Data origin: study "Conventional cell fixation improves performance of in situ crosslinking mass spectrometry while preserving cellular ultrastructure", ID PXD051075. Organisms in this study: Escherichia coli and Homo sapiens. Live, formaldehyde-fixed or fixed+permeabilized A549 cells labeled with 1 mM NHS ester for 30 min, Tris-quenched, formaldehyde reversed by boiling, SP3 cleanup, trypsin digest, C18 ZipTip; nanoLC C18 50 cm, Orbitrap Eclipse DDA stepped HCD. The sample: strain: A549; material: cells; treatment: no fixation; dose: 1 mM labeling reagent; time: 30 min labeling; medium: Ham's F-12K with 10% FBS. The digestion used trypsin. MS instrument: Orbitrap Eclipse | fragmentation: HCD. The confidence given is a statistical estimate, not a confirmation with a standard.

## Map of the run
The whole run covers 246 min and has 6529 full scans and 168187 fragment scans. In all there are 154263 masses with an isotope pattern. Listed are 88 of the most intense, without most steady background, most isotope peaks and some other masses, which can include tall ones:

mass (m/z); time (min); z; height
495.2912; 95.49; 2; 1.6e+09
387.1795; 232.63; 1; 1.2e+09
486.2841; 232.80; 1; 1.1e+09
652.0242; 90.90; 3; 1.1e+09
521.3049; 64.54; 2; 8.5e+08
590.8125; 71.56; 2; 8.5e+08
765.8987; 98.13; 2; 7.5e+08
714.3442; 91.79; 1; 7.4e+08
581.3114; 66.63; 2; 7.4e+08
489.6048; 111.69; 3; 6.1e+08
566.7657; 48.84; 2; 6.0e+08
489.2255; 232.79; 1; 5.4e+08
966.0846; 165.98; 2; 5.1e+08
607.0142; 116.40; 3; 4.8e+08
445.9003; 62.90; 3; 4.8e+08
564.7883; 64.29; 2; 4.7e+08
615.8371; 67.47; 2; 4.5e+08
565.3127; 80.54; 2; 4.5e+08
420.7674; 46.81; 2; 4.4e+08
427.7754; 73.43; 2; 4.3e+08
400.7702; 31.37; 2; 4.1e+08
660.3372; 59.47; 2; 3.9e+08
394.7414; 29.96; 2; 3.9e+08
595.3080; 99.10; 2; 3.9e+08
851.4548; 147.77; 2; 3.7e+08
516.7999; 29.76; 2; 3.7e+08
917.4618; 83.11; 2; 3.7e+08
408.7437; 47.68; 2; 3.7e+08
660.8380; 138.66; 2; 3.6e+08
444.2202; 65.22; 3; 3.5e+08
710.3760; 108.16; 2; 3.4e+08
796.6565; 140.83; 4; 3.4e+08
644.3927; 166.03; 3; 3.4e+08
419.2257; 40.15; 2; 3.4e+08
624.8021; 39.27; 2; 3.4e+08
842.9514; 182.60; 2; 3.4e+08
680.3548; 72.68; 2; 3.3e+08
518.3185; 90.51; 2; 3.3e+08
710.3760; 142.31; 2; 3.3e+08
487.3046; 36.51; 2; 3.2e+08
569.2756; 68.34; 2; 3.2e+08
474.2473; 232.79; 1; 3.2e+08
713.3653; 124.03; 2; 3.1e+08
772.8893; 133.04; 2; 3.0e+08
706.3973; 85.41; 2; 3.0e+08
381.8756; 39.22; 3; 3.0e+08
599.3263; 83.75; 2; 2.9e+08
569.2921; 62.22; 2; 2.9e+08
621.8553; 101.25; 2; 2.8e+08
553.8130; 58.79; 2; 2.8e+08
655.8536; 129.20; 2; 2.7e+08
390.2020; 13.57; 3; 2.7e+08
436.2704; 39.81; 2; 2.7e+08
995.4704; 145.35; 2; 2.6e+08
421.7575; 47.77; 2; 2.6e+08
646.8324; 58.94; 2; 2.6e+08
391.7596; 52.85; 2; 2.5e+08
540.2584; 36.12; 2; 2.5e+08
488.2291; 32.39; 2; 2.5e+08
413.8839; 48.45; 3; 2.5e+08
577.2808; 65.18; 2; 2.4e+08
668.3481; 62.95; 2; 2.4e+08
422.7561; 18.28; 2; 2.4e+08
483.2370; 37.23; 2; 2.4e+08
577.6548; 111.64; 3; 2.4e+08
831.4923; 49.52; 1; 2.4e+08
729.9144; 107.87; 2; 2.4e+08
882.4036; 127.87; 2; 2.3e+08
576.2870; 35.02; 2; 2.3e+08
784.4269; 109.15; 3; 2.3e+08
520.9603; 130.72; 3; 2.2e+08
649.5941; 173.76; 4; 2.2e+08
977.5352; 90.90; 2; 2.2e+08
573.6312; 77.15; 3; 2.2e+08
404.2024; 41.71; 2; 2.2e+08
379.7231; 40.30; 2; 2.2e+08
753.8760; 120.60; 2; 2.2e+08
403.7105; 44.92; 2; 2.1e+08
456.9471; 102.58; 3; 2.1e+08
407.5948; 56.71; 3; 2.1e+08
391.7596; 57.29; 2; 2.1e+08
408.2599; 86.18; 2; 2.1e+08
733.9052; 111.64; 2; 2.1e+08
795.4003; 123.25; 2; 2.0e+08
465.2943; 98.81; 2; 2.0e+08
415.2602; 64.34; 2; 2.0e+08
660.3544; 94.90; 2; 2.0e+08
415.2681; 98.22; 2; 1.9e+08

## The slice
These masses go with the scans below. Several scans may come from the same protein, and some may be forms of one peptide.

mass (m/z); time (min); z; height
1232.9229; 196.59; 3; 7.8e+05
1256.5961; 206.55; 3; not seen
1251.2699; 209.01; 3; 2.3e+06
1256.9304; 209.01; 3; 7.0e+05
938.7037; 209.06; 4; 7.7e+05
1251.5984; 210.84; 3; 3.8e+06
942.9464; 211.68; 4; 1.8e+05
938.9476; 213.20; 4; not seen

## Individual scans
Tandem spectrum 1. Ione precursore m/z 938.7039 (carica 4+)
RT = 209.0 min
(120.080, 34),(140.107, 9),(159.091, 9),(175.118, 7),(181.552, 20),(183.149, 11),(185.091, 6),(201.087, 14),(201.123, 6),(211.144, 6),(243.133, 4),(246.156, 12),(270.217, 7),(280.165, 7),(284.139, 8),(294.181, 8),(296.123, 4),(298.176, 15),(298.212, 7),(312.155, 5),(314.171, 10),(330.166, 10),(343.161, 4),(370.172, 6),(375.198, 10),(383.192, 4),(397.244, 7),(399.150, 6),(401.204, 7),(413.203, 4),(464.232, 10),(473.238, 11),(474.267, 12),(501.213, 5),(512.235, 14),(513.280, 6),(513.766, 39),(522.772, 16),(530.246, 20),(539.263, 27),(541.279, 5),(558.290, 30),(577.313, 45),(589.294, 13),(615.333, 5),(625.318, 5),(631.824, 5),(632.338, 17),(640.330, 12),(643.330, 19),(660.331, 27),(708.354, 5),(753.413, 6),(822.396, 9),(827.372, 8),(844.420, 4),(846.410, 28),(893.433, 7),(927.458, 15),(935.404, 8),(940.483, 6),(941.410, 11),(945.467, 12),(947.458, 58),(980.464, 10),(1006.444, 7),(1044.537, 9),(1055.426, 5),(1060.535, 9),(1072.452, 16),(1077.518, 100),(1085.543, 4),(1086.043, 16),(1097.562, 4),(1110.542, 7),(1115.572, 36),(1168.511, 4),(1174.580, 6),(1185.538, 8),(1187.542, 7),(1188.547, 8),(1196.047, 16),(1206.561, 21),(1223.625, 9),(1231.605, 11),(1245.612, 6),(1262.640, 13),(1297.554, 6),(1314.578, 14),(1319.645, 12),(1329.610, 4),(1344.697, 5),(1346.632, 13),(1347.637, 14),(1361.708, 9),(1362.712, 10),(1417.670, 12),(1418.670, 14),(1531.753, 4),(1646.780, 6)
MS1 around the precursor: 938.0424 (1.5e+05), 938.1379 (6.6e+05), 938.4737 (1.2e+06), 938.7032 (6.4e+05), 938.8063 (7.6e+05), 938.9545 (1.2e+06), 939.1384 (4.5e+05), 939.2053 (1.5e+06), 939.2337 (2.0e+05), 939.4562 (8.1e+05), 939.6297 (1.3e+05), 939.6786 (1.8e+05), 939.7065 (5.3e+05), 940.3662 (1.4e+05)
Match: [Propionyl]-KIGYNPDTVAFVPISGWNGDNMLEPSANMPWFK
Conf.: 70%
Lower-ranked matches: K[Propionyl]IGYNPDTVAFVPISGWNGDNMLEPSANMPWFK, probability 10%
Protein: Elongation factor 1-alpha 1 (EEF1A1, P68104) (or a close relative)
Fragment assignments, taking the likeliest candidate: {"y9": 1077.52, "y4": 577.31, "b9-18^2": 513.77, "b10": 1115.57, "imm(F)": 120.08, "b10^2": 558.29, "y9^2": 539.26, "y11^2": 660.33, "y10": 1206.56, "b5": 632.34, "b9^2": 522.77, "y21^2": 1196.05, "int. PIS": 298.18, "b8-18": 927.46, "b11": 1262.64, "y11": 1319.65, "b8": 945.47, "b8^2": 473.24, "int. PI-28": 183.15, "y8": 980.46, "b12+i": 1362.71, "b8-18^2": 464.23, "b12": 1361.71, "imm(W)": 159.09, "y6": 822.40, "b9": 1044.54, "int. PW": 284.14, "y10-18": 1188.55, "y2": 294.18, "y7": 893.43, "a2": 270.22, "y21-17^2": 1187.54, "int. PIS-18": 280.17, "b2": 298.21, "int. VPIS": 397.24, "int. TV": 201.12, "int. PI": 211.14, "b11-17": 1245.61, "int. PSAN": 370.17, "int. PS": 185.09, "b11^2": 631.82, "y5": 708.35, "int. PISGW": 541.28, "int. PSANM": 501.21, "int. PDTV": 413.20, "b7": 844.42, "int. LE": 243.13, "b10-18": 1097.56, "b20-18^2": 1085.54}

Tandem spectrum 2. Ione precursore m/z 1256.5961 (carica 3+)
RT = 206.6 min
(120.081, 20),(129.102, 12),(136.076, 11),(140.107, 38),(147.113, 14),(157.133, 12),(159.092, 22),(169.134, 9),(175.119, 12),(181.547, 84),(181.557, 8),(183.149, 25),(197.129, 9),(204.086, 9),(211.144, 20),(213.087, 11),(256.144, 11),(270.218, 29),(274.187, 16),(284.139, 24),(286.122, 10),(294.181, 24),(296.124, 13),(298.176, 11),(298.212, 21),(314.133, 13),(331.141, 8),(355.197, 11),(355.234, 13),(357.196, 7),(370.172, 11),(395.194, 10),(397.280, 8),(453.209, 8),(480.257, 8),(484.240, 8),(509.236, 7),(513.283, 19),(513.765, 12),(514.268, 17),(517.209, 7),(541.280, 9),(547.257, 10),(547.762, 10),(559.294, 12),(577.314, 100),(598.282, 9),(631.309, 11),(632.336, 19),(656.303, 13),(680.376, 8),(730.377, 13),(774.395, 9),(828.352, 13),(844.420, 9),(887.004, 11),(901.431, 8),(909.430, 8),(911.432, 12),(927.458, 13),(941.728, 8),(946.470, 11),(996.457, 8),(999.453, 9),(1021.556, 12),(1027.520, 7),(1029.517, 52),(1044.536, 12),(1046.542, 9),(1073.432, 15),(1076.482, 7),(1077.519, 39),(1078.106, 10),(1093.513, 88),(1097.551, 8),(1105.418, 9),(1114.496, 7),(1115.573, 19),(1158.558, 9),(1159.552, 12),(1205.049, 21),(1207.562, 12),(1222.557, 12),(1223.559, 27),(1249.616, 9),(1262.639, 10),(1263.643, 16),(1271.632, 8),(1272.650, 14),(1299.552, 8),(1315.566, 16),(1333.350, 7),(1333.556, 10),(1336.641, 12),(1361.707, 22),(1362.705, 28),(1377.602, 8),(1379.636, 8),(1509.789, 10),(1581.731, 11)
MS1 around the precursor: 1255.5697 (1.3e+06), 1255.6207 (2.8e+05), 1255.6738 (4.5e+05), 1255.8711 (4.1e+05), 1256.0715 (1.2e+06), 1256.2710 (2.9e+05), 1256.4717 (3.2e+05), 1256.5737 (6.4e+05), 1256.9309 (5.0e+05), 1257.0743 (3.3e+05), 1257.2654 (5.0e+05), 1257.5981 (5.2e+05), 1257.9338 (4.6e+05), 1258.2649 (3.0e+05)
Match: K[Propionyl]IGYNPDTVAFVPISGWNGDNMLEPSANM[Oxidation]PWFK
Conf.: 90%
Protein: Elongation factor 1-alpha 1 (EEF1A1, P68104) (or a close relative)
Fragment assignments: {"y4": 577.31, "y9": 1093.51, "y9-64": 1029.52, "a2": 270.22, "b12+i": 1362.71, "y2": 294.18, "imm(W)": 159.09, "b12": 1361.71, "b2": 298.21, "imm(F)": 120.08, "b10": 1115.57, "b5": 632.34, "y1": 147.11, "b3": 355.23, "b8-18": 927.46, "int. PDT-18": 296.12, "int. PDT": 314.13, "y10": 1222.56, "b9-18^2": 513.77, "y10-64+i": 1159.55, "a1": 157.13, "b9": 1044.54, "y1-18": 129.10, "int. PDTVAF": 631.31, "int. PIS": 298.18, "imm(Y)": 136.08, "int. PSAN": 370.17, "int. PISG": 355.20, "b11": 1262.64, "y9^2+i": 547.76, "y9^2": 547.26, "b7": 844.42, "y10-64": 1158.56, "y6-64": 774.40, "int. PISGW": 541.28, "y11-64": 1271.63, "y7": 909.43, "int. SGW": 331.14, "y3": 480.26, "int. PDTVA": 484.24, "y8": 996.46, "int. PSANM[Oxidation]": 517.21, "y9-17": 1076.48}

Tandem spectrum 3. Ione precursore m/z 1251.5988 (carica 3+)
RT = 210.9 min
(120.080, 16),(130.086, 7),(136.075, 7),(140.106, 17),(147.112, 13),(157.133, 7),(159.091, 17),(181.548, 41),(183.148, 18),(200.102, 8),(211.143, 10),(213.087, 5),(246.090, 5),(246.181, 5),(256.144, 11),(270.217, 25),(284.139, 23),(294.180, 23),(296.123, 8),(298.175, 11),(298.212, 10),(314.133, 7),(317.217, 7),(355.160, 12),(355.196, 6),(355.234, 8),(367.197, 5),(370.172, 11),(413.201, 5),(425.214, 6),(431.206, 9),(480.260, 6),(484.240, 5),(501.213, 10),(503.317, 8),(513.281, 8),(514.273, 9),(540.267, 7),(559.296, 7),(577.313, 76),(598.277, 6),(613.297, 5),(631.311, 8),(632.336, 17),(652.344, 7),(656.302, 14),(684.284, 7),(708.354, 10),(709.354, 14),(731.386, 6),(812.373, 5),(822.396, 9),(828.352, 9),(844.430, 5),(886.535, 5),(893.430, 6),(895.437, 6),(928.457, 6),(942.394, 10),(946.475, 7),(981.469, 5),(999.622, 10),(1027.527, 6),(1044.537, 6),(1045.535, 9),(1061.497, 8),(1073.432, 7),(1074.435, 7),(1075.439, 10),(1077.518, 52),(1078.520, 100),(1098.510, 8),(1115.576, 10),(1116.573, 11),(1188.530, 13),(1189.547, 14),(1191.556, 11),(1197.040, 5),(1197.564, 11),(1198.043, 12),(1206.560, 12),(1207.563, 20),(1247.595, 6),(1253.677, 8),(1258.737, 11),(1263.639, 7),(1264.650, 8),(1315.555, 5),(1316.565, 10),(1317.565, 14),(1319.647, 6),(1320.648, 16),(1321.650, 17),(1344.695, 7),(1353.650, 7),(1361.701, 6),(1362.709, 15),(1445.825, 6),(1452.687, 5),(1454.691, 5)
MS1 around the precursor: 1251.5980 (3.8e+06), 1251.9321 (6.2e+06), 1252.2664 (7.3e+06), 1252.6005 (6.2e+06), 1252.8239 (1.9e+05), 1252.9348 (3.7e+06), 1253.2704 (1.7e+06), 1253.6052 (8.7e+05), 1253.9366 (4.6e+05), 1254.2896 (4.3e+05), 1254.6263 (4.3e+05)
Compared with scan 2, this peptide measures about 14.99 Da lighter. Shared peaks include that scan's y1, y2, y3 and y4.
Match: K[Carbamidomethyl]IGYNPDTVAFVPISGWNGDNMLEPSANMPWFK
Conf.: 60%
Lower-ranked matches: KIGYNPD[Carbamidomethyl]TVAFVPISGWNGDNMLEPSANMPWFK, probability 10%
Protein: Elongation factor 1-alpha 1 (EEF1A1, P68104) (or a close relative), if the peptide is right
Fragment assignments, taking the likeliest candidate: {"y4": 577.31, "y9": 1077.52, "y2": 294.18, "imm(W)": 159.09, "imm(F)": 120.08, "b12": 1362.71, "y10-17": 1189.55, "y1": 147.11, "y10": 1206.56, "int. PSAN": 370.17, "b10": 1116.57, "int. PIS": 298.18, "y5": 708.35, "int. PSANM": 501.21, "b9": 1045.54, "y6": 822.40, "int. PWF": 431.21, "b11+i": 1264.65, "int. PDT-18": 296.12, "int. PDTVAF": 631.31, "y1-17": 130.09, "int. PDT": 314.13, "imm(Y)": 136.08, "b11": 1263.64, "b12-18": 1344.70, "y11": 1319.65, "y7": 893.43, "b9-18": 1027.53, "b8-18": 928.46, "y3": 480.26, "int. PISG": 355.20, "int. PDTV": 413.20, "y26^2": 1454.69, "int. PDTVA": 484.24}

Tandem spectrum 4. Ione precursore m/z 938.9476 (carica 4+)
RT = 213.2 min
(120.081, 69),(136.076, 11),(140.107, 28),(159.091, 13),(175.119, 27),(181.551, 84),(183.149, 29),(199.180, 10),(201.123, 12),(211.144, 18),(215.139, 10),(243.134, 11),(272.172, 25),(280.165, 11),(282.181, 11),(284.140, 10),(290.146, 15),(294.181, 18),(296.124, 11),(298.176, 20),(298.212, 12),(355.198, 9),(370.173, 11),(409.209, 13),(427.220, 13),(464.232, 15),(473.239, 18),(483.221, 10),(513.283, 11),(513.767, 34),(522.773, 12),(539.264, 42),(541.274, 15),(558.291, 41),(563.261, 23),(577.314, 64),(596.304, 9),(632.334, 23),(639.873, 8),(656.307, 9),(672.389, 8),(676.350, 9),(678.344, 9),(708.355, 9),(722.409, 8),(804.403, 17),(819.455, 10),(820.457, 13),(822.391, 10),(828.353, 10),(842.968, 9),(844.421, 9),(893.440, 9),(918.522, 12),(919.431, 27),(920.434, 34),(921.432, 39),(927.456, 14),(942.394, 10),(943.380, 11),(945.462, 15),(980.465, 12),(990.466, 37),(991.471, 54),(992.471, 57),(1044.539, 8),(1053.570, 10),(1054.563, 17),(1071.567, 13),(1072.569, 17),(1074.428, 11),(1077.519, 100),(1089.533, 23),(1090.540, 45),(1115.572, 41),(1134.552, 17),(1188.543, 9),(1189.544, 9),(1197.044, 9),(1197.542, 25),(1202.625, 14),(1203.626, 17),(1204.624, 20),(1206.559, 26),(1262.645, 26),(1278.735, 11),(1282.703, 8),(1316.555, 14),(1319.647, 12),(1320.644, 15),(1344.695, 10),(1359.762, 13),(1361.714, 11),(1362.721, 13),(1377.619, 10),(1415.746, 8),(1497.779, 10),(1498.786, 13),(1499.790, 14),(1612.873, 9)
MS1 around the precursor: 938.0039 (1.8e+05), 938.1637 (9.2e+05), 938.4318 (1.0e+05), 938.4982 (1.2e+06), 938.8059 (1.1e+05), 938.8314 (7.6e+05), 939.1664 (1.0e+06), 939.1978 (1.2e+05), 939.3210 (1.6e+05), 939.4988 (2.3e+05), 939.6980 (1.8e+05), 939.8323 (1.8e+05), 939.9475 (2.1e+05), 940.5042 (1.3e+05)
Match: K[Propionyl]IGYNPDTVAFVPISGWN[Deamidated]GDNMLEPSANMPWFK
Conf.: 30%
Lower-ranked matches: K[Propionyl]IGYNPDTVAFVPISGWNGDN[Deamidated]MLEPSANMPWFK, probability 5%
Protein: Elongation factor 1-alpha 1 (EEF1A1, P68104) (or a close relative), if the peptide is right
Fragment assignments, taking the likeliest candidate: {"y9": 1077.52, "imm(F)": 120.08, "y4": 577.31, "y9^2": 539.26, "b10^2": 558.29, "b10": 1115.57, "b9-18^2": 513.77, "y10": 1206.56, "b11": 1262.65, "b5": 632.33, "int. PIS": 298.18, "b8^2": 473.24, "y2": 294.18, "b8": 945.46, "y11+i": 1320.64, "b8-18^2": 464.23, "int. PISGW": 541.27, "b8-18": 927.46, "b12+i": 1362.72, "imm(W)": 159.09, "int. LEPS": 427.22, "b2": 298.21, "y11": 1319.65, "b9^2": 522.77, "y8": 980.47, "int. PSAN": 370.17, "b12": 1361.71, "imm(Y)": 136.08, "int. PIS-18": 280.17, "y6": 822.39, "b12-17": 1344.70, "y10-17": 1189.54, "b7": 844.42, "y10-18": 1188.54, "y7": 893.44, "int. PISG": 355.20, "y5": 708.36, "int. PISGWN[Deamidated]": 656.31, "b9": 1044.54}

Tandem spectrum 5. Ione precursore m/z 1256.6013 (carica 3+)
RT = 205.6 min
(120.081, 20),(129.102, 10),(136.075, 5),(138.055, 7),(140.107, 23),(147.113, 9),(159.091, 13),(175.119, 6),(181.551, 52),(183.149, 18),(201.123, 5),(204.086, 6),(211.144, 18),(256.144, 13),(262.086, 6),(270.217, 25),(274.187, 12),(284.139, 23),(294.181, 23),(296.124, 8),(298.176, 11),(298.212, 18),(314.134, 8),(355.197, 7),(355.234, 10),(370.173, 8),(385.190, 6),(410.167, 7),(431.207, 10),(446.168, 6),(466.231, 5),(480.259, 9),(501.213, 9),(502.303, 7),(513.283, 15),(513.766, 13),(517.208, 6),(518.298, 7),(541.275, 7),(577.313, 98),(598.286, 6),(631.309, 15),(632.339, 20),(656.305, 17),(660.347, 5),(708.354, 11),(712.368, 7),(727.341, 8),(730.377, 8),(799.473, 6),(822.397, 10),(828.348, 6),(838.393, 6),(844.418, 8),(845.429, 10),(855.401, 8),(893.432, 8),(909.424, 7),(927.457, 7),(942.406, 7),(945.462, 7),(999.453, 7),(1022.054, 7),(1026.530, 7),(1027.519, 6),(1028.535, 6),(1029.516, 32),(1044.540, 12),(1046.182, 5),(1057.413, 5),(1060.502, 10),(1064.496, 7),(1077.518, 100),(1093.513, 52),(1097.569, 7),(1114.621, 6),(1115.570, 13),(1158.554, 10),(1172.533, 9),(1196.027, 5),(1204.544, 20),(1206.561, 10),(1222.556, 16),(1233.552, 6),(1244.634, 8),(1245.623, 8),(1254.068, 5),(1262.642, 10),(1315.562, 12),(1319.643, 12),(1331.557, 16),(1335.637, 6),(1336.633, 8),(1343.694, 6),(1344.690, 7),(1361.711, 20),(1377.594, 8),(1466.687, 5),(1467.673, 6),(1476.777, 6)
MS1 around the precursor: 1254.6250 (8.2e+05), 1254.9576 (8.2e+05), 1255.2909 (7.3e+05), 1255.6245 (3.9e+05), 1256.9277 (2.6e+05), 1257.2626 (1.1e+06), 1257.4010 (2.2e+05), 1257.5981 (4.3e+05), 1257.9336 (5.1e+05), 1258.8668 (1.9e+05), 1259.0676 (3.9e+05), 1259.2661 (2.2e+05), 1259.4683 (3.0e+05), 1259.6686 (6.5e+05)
Same precursor as scan 2. A modification may sit on another residue here, which would move the fragments between the two sites. Shared peaks include scan 2's b9, b10, b11, b12, y1, y2, y3 and y4.
Match: K[Propionyl]IGYNPDTVAFVPISGWNGDNM[Oxidation]LEPSANMPWFK
Conf.: 60%
Lower-ranked matches: K[Propionyl]IGYNPDTVAFVPISGWNGDNMLEPSANM[Oxidation]PWFK, probability 15%; [Propionyl]-KIGYNPDTVAFVPISGWNGDNM[Oxidation]LEPSANMPWFK, probability 10%
Protein: Elongation factor 1-alpha 1 (EEF1A1, P68104) (or a close relative)
Fragment assignments, taking the likeliest candidate: {"y9": 1077.52, "y4": 577.31, "a2": 270.22, "y2": 294.18, "int. PW": 284.14, "b5": 632.34, "imm(F)": 120.08, "b12": 1361.71, "b2": 298.21, "int. PI-28": 183.15, "int. PI": 211.14, "int. PDTVAF": 631.31, "imm(W)": 159.09, "b10": 1115.57, "b9-18^2": 513.77, "int. PW-28": 256.14, "y11": 1319.64, "b9": 1044.54, "y5": 708.35, "int. PIS": 298.18, "y6": 822.40, "y10": 1206.56, "y1-18": 129.10, "b3": 355.23, "int. PWF": 431.21, "b11": 1262.64, "int. PSANM": 501.21, "y1": 147.11, "y3": 480.26, "int. PSAN": 370.17, "int. PDT": 314.13, "b7": 844.42, "int. PDT-18": 296.12, "b11-17": 1245.62, "b11-18": 1244.63, "y7": 893.43, "int. PISGW": 541.28, "b8-18": 927.46, "int. PISG": 355.20, "b12-17": 1344.69, "b4": 518.30, "b10-18": 1097.57, "b6-17": 712.37, "b9-18": 1026.53, "b8": 945.46, "int. NM[Oxidation]": 262.09, "b12-18": 1343.69, "imm(Y)": 136.08, "int. TV": 201.12, "y12": 1466.69}

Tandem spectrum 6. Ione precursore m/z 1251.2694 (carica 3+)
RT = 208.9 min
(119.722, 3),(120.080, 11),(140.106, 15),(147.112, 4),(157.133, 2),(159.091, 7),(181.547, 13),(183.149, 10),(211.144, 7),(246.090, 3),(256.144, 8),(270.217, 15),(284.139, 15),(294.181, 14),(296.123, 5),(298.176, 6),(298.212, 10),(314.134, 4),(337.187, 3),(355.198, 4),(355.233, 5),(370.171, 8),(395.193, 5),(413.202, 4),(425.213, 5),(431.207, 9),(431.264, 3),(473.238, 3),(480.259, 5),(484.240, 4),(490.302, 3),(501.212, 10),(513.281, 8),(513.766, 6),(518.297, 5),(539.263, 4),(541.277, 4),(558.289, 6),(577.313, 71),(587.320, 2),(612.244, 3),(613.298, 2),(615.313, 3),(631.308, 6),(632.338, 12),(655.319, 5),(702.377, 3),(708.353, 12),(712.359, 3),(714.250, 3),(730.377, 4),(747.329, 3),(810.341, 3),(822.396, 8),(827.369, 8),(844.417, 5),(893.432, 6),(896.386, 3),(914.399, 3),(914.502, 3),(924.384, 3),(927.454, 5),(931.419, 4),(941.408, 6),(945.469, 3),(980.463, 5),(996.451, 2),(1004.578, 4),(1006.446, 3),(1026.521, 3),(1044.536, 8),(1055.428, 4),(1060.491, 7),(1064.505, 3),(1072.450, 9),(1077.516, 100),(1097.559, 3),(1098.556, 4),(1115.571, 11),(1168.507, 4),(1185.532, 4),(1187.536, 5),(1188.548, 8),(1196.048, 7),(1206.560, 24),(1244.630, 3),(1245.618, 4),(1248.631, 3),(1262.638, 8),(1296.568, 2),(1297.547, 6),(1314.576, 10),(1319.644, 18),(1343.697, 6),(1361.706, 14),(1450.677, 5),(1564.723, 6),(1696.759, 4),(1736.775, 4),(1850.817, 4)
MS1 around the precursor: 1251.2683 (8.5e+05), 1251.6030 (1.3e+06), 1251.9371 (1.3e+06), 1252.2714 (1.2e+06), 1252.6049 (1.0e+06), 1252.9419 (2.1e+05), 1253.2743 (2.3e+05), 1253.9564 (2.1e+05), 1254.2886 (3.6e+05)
Match: K[Propionyl]IGYNPDTVAFVPISGWNGDNMLEPSANMPWFK
Conf.: 45%
Lower-ranked matches: [Propionyl]-KIGYNPDTVAFVPISGWNGDNMLEPSANMPWFK, probability 45%
Protein: Elongation factor 1-alpha 1 (EEF1A1, P68104) (or a close relative)
Fragment assignments, taking the likeliest candidate: {"y9": 1077.52, "y4": 577.31, "y10": 1206.56, "y11": 1319.64, "a2": 270.22, "int. PW": 284.14, "b12": 1361.71, "y2": 294.18, "b5": 632.34, "y5": 708.35, "imm(F)": 120.08, "b10": 1115.57, "int. PI-28": 183.15, "b2": 298.21, "int. PSANM": 501.21, "int. PWF": 431.21, "y6": 822.40, "b9": 1044.54, "b11": 1262.64, "y10-18": 1188.55, "int. PW-28": 256.14, "int. PSAN": 370.17, "y9-17": 1060.49, "y21^2": 1196.05, "imm(W)": 159.09, "int. PI": 211.14, "b9-18^2": 513.77, "b12-18": 1343.70, "y7": 893.43, "int. PIS": 298.18, "b10^2": 558.29, "y13": 1564.72, "int. PDTVAF": 631.31, "b7": 844.42, "b3": 355.23, "y8": 980.46, "y3": 480.26, "y12": 1450.68, "b8-18": 927.45, "int. PDT-18": 296.12, "y21-17^2": 1187.54, "int. PISGWN": 655.32, "b4": 518.30, "int. PDT": 314.13, "y16": 1850.82, "y9^2": 539.26, "y1": 147.11, "y15": 1736.78, "int. PISG": 355.20, "int. PDTVA": 484.24, "int. PDTV": 413.20, "int. PISGW": 541.28, "b11-18": 1244.63, "b6-17": 712.36, "b9-18": 1026.52, "b8": 945.47, "b8^2": 473.24, "a4": 490.30, "b5-17": 615.31, "int. NM": 246.09, "b10-18": 1097.56, "a1": 157.13}

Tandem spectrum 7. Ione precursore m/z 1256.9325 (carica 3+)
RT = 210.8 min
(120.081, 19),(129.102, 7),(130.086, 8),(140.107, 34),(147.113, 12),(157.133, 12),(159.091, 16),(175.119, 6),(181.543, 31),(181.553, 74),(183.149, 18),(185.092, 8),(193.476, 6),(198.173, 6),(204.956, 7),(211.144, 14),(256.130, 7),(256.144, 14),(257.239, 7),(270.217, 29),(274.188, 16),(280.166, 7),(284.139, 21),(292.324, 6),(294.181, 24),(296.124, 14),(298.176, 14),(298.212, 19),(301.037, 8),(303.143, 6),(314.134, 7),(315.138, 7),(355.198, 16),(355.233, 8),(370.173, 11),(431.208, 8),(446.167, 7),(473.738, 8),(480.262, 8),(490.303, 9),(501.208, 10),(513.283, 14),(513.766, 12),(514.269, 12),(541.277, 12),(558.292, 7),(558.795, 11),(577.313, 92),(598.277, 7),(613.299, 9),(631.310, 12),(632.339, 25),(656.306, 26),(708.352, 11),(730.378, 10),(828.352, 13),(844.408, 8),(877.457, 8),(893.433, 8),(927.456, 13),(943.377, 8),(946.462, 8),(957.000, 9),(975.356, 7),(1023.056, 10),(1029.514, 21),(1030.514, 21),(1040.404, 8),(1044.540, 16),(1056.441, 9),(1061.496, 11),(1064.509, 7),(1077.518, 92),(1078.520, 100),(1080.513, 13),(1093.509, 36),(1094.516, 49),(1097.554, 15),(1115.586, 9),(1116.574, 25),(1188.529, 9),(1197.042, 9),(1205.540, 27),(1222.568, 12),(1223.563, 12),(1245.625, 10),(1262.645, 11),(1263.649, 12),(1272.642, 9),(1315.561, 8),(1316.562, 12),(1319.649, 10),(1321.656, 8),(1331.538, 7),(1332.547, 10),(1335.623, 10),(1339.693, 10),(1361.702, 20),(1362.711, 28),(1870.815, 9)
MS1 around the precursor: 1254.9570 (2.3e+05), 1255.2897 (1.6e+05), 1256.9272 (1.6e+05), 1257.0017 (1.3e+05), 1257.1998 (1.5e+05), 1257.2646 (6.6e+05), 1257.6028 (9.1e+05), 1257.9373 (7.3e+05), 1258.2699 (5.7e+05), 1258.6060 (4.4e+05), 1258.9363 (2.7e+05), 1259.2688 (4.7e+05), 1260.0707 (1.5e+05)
Match: KIGYNPD[Carbamidomethyl]TVAFVPISGWNGDNM[Oxidation]LEPSANMPWFK
Conf.: 25%
Lower-ranked matches: K[Carbamidomethyl]IGYNPDTVAFVPISGWNGDNM[Oxidation]LEPSANMPWFK, probability 10%
Protein: Elongation factor 1-alpha 1 (EEF1A1, P68104) (or a close relative), if the peptide is right
Fragment assignments, taking the likeliest candidate: {"y9+i": 1078.52, "y4": 577.31, "y9": 1077.52, "b12": 1362.71, "b10": 1116.57, "y2": 294.18, "imm(F)": 120.08, "imm(W)": 159.09, "int. PISG": 355.20, "int. PIS": 298.18, "int. EPS-18": 296.12, "int. PISGW": 541.28, "b9-18^2": 514.27, "b11": 1263.65, "y1": 147.11, "y5": 708.35, "int. PSAN": 370.17, "b10^2": 558.80, "b13^2": 730.38, "y11": 1319.65, "b11-18": 1245.63, "y3": 480.26, "b8^2": 473.74, "int. PWF": 431.21, "y7": 893.43, "b8": 946.46, "y1-17": 130.09, "int. EPS": 314.13, "int. PIS-18": 280.17, "int. PSA": 256.13, "y1-18": 129.10}

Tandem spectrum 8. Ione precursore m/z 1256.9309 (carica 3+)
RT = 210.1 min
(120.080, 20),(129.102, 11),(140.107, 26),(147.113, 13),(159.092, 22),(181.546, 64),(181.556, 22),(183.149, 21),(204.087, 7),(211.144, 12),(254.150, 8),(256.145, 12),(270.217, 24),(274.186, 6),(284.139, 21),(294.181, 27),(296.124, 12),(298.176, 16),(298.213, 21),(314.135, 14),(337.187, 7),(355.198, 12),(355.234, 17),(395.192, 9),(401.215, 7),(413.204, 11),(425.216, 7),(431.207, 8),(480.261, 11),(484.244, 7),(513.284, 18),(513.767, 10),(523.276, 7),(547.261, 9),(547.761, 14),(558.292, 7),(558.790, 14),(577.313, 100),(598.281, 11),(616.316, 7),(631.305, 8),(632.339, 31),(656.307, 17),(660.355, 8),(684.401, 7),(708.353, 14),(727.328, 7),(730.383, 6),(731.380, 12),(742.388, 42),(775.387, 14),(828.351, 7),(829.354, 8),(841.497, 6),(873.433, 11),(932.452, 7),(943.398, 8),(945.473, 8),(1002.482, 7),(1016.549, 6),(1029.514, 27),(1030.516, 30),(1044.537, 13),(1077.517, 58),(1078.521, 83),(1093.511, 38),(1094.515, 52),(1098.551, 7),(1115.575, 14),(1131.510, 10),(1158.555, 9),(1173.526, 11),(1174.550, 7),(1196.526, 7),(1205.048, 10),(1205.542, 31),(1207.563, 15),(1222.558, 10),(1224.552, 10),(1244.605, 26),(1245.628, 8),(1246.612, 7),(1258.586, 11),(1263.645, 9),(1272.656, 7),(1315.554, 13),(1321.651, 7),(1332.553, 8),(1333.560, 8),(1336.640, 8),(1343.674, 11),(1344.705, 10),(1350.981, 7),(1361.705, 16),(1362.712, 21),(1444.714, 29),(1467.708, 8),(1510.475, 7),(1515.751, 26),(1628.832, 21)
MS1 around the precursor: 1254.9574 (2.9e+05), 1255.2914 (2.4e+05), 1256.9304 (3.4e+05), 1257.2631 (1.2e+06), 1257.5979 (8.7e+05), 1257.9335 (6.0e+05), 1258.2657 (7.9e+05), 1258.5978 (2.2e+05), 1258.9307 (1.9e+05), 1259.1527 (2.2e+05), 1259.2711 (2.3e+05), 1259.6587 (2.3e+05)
Match: KIGYNPD[Carbamidomethyl]TVAFVPISGWNGDNMLEPSANM[Oxidation]PWFK
Conf.: 20%
Lower-ranked matches: K[Carbamidomethyl]IGYNPDTVAFVPISGWNGDNMLEPSANM[Oxidation]PWFK, probability 10%
Protein: Elongation factor 1-alpha 1 (EEF1A1, P68104) (or a close relative), if the peptide is right
Fragment assignments, taking the likeliest candidate: {"y4": 577.31, "y9+i": 1094.52, "y9": 1093.51, "y10-17": 1205.54, "y9-64+i": 1030.52, "y2": 294.18, "y9-64": 1029.51, "imm(W)": 159.09, "b12": 1362.71, "imm(F)": 120.08, "int. PIS": 298.18, "b10^2": 558.79, "int. EPS": 314.14, "y1": 147.11, "int. PISG": 355.20, "int. EPS-18": 296.12, "y1-18": 129.10, "y3": 480.26, "b12-18": 1344.71, "y10": 1222.56, "y9^2": 547.26, "y10-64": 1158.56, "b11": 1263.65, "int. PWF": 431.21, "y5-64": 660.36, "b11-18": 1245.63, "b9^2": 523.28, "b6^2": 337.19, "b10-18": 1098.55, "b11-17": 1246.61, "b13^2": 730.38}

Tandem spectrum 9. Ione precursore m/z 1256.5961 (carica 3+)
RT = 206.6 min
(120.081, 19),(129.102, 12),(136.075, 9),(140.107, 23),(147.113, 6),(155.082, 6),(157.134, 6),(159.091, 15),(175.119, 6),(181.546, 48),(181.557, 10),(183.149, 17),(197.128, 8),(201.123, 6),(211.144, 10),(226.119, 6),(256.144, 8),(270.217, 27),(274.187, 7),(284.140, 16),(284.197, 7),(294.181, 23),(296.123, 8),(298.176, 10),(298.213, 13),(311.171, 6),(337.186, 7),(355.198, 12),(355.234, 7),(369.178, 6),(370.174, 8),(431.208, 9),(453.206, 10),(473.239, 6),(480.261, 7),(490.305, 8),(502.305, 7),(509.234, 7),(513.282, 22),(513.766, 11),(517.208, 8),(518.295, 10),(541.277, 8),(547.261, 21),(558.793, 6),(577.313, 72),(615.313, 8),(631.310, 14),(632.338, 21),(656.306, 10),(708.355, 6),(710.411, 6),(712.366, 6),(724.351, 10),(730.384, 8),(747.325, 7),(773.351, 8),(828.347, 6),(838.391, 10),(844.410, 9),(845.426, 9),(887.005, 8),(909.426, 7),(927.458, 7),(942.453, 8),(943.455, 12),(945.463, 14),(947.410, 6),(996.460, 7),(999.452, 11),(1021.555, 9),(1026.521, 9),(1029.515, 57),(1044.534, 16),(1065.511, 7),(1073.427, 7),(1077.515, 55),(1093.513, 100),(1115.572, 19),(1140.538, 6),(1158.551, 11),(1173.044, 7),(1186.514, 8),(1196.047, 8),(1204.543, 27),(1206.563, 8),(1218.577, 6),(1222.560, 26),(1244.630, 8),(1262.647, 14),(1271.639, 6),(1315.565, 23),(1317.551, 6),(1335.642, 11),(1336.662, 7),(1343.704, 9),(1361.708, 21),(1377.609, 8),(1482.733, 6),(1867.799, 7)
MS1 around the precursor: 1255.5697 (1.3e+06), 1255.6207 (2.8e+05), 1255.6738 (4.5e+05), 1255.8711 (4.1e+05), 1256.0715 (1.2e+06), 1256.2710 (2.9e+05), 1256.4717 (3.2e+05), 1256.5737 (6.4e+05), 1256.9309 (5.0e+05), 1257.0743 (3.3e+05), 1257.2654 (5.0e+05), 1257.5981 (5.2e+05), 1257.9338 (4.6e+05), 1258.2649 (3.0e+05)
The same precursor as scan 2 and at about the same time. Recurring here: that scan's y2, y3, y4, y7, y8, y9, y9^2 and y10.
Match: K[Propionyl]IGYNPDTVAFVPISGWNGDNMLEPSANM[Oxidation]PWFK
Conf.: 85%
Protein: Elongation factor 1-alpha 1 (EEF1A1, P68104) (or a close relative)
Fragment assignments: {"y9": 1093.51, "y4": 577.31, "y9-64": 1029.52, "y10-18": 1204.54, "a2": 270.22, "y10": 1222.56, "y2": 294.18, "b12": 1361.71, "y9^2": 547.26, "b5": 632.34, "imm(F)": 120.08, "b10": 1115.57, "int. PI-28": 183.15, "b9": 1044.53, "int. PW": 284.14, "imm(W)": 159.09, "int. PDTVAF": 631.31, "b11": 1262.65, "b8": 945.46, "b2": 298.21, "int. PISG": 355.20, "y1-18": 129.10, "y11": 1335.64, "b9-18^2": 513.77, "y10-64": 1158.55, "int. PIS": 298.18, "y6": 838.39, "b4": 518.30, "int. PI": 211.14, "y5": 724.35, "imm(Y)": 136.08, "b12-18": 1343.70, "int. PWF": 431.21, "y7-64": 845.43, "b9-18": 1026.52, "b7": 844.41, "int. PSANM[Oxidation]": 517.21, "b5-17": 615.31, "int. PW-28": 256.14, "b11-18": 1244.63, "int. PSAN": 370.17, "int. VP": 197.13, "int. PISGW": 541.28, "a4": 490.31, "b3": 355.23, "y3": 480.26, "b8-18": 927.46, "y8": 996.46, "y7": 909.43, "y11-64": 1271.64, "y1": 147.11, "b6-17": 712.37, "b8^2": 473.24, "int. TV": 201.12, "a1": 157.13}

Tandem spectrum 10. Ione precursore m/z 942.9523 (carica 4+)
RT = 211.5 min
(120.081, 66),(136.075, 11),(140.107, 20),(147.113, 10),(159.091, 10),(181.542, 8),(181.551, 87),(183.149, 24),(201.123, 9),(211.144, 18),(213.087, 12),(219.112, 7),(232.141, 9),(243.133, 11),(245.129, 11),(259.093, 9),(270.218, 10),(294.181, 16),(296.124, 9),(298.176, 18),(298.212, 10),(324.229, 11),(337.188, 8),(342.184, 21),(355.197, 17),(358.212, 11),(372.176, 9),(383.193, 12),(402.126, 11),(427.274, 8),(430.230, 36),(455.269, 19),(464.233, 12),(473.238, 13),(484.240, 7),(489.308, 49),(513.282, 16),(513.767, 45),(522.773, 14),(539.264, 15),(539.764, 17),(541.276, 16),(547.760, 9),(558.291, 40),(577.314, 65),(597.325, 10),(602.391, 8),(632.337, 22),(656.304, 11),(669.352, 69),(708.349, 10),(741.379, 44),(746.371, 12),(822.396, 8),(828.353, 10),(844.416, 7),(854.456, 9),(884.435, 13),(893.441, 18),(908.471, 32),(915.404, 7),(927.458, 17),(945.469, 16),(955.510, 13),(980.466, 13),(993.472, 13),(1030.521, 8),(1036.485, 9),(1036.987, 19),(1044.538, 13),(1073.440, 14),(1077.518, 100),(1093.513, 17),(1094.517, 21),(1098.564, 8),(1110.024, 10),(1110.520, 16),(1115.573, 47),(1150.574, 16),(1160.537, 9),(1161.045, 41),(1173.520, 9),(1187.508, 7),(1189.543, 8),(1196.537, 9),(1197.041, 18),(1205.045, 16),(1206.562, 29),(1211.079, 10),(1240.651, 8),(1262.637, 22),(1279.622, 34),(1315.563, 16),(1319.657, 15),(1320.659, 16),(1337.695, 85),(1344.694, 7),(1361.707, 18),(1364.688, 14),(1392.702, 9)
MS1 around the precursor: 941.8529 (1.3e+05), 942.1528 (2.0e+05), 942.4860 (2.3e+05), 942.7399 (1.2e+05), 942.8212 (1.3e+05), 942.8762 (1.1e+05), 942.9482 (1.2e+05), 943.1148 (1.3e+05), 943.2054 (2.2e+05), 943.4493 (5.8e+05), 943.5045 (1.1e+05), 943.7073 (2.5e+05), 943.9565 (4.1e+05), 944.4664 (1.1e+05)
Match: K[Propionyl]IGYNPDTVAFVPISGWNGDNM[Oxidation]LEPSANMPWFK at M+1
Conf.: 35%
Lower-ranked matches: [Propionyl]-KIGYNPDTVAFVPISGWNGDNM[Oxidation]LEPSANMPWFK at M+1, probability 35%
Protein: Elongation factor 1-alpha 1 (EEF1A1, P68104) (or a close relative), if the peptide is right
Fragment assignments, taking the likeliest candidate: {"y9": 1077.52, "imm(F)": 120.08, "y4": 577.31, "b10": 1115.57, "b9-18^2": 513.77, "b10^2": 558.29, "y10": 1206.56, "b5": 632.34, "b11": 1262.64, "int. PIS": 298.18, "y7": 893.44, "b12": 1361.71, "y9^2+i": 539.76, "b8-18": 927.46, "int. PISG": 355.20, "y2": 294.18, "b8": 945.47, "int. PISGW": 541.28, "y11+i": 1320.66, "y11": 1319.66, "y9^2": 539.26, "b9^2": 522.77, "b8^2": 473.24, "b9": 1044.54, "y8": 980.47, "b8-18^2": 464.23, "imm(Y)": 136.08, "a2": 270.22, "y5": 708.35, "y1": 147.11, "b2": 298.21, "imm(W)": 159.09, "y10-17": 1189.54, "y6": 822.40, "b7": 844.42, "int. PDTVA": 484.24, "b12-17": 1344.69}

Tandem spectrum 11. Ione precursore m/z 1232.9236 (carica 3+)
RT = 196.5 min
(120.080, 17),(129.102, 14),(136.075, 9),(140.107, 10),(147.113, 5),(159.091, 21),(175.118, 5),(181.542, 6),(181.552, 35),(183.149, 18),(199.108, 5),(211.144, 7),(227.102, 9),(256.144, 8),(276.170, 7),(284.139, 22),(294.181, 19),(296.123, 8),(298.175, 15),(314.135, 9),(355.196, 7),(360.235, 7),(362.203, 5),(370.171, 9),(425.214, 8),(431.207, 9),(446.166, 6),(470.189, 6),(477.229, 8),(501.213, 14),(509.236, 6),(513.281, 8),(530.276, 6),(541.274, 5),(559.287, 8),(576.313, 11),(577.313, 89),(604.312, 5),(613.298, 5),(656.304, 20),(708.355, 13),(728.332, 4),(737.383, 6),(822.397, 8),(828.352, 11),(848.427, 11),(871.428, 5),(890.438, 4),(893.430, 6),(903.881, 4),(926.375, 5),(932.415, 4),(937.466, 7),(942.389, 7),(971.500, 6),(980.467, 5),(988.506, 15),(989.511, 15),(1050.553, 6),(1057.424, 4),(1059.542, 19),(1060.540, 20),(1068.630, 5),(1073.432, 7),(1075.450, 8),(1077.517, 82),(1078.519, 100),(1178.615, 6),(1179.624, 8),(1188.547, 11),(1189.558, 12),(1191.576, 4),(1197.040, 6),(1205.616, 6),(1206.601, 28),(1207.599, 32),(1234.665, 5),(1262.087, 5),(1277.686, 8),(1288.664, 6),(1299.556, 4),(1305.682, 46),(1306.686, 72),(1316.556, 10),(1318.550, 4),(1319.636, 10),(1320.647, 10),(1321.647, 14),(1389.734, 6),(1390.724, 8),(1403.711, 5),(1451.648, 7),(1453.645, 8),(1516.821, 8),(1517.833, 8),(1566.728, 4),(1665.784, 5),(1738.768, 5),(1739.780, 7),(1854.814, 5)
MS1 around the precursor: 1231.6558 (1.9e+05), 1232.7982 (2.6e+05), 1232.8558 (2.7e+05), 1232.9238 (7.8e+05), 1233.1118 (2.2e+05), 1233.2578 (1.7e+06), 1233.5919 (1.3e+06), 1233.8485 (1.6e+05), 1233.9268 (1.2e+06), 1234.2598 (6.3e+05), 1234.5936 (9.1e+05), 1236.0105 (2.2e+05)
Relative to scan 2, the neutral mass is about 71.02 Da lighter. Recurring here: scan 2's y1, y2 and y4.
Match: KIGYNPDTVAFVPISGWN[Deamidated]GDNMLEPSANMPWFK
Conf.: 70%
Lower-ranked matches: KIGYNPDTVAFVPISGWNGDN[Deamidated]MLEPSANMPWFK, probability 10%
Protein: Elongation factor 1-alpha 1 (EEF1A1, P68104) (or a close relative), if the peptide is right
Fragment assignments, taking the likeliest candidate: {"y9+i": 1078.52, "y4": 577.31, "y9": 1077.52, "b12+i": 1306.69, "b12": 1305.68, "imm(W)": 159.09, "b10+i": 1060.54, "int. PISGWN[Deamidated]": 656.30, "y2": 294.18, "b10": 1059.54, "imm(F)": 120.08, "b9+i": 989.51, "int. PIS": 298.18, "b9": 988.51, "y11+2i": 1321.65, "int. PSANM": 501.21, "y1-18": 129.10, "y5": 708.36, "b22^2": 1189.56, "y10-18": 1188.55, "b5": 576.31, "y11+i": 1320.65, "y11": 1319.64, "int. PDT": 314.14, "int. PWF": 431.21, "int. PSAN": 370.17, "imm(Y)": 136.08, "b5-17": 559.29, "y6": 822.40, "int. PDT-18": 296.12, "a12": 1277.69, "int. PISG": 355.20, "y2-18": 276.17, "b12-17": 1288.66, "b10^2": 530.28, "int. SGWN[Deamidated]": 446.17, "y7": 893.43, "y8": 980.47, "y1": 147.11, "int. PISGW": 541.27, "b8-18": 871.43}

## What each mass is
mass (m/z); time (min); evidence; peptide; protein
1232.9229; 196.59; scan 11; KIGYNPDTVAFVPISGWN[Deamidated]GDNMLEPSANMPWFK (uncertain); EEF1A1 (or a close relative), if the peptide is right
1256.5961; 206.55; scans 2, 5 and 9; K[Propionyl]IGYNPDTVAFVPISGWNGDNMLEPSANM[Oxidation]PWFK; EEF1A1 (or a close relative)
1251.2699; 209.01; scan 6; K[Propionyl]IGYNPDTVAFVPISGWNGDNMLEPSANMPWFK (site uncertain); EEF1A1 (or a close relative)
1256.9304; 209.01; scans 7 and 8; KIGYNPD[Carbamidomethyl]TVAFVPISGWNGDNM[Oxidation]LEPSANMPWFK (only a guess); EEF1A1 (or a close relative), if the peptide is right
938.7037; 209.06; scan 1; [Propionyl]-KIGYNPDTVAFVPISGWNGDNMLEPSANMPWFK (site uncertain); EEF1A1 (or a close relative)
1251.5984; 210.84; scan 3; K[Carbamidomethyl]IGYNPDTVAFVPISGWNGDNMLEPSANMPWFK (uncertain); EEF1A1 (or a close relative), if the peptide is right
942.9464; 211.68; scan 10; K[Propionyl]IGYNPDTVAFVPISGWNGDNM[Oxidation]LEPSANMPWFK at M+1 (only a guess); EEF1A1 (or a close relative), if the peptide is right
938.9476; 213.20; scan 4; K[Propionyl]IGYNPDTVAFVPISGWN[Deamidated]GDNMLEPSANMPWFK (only a guess); EEF1A1 (or a close relative), if the peptide is right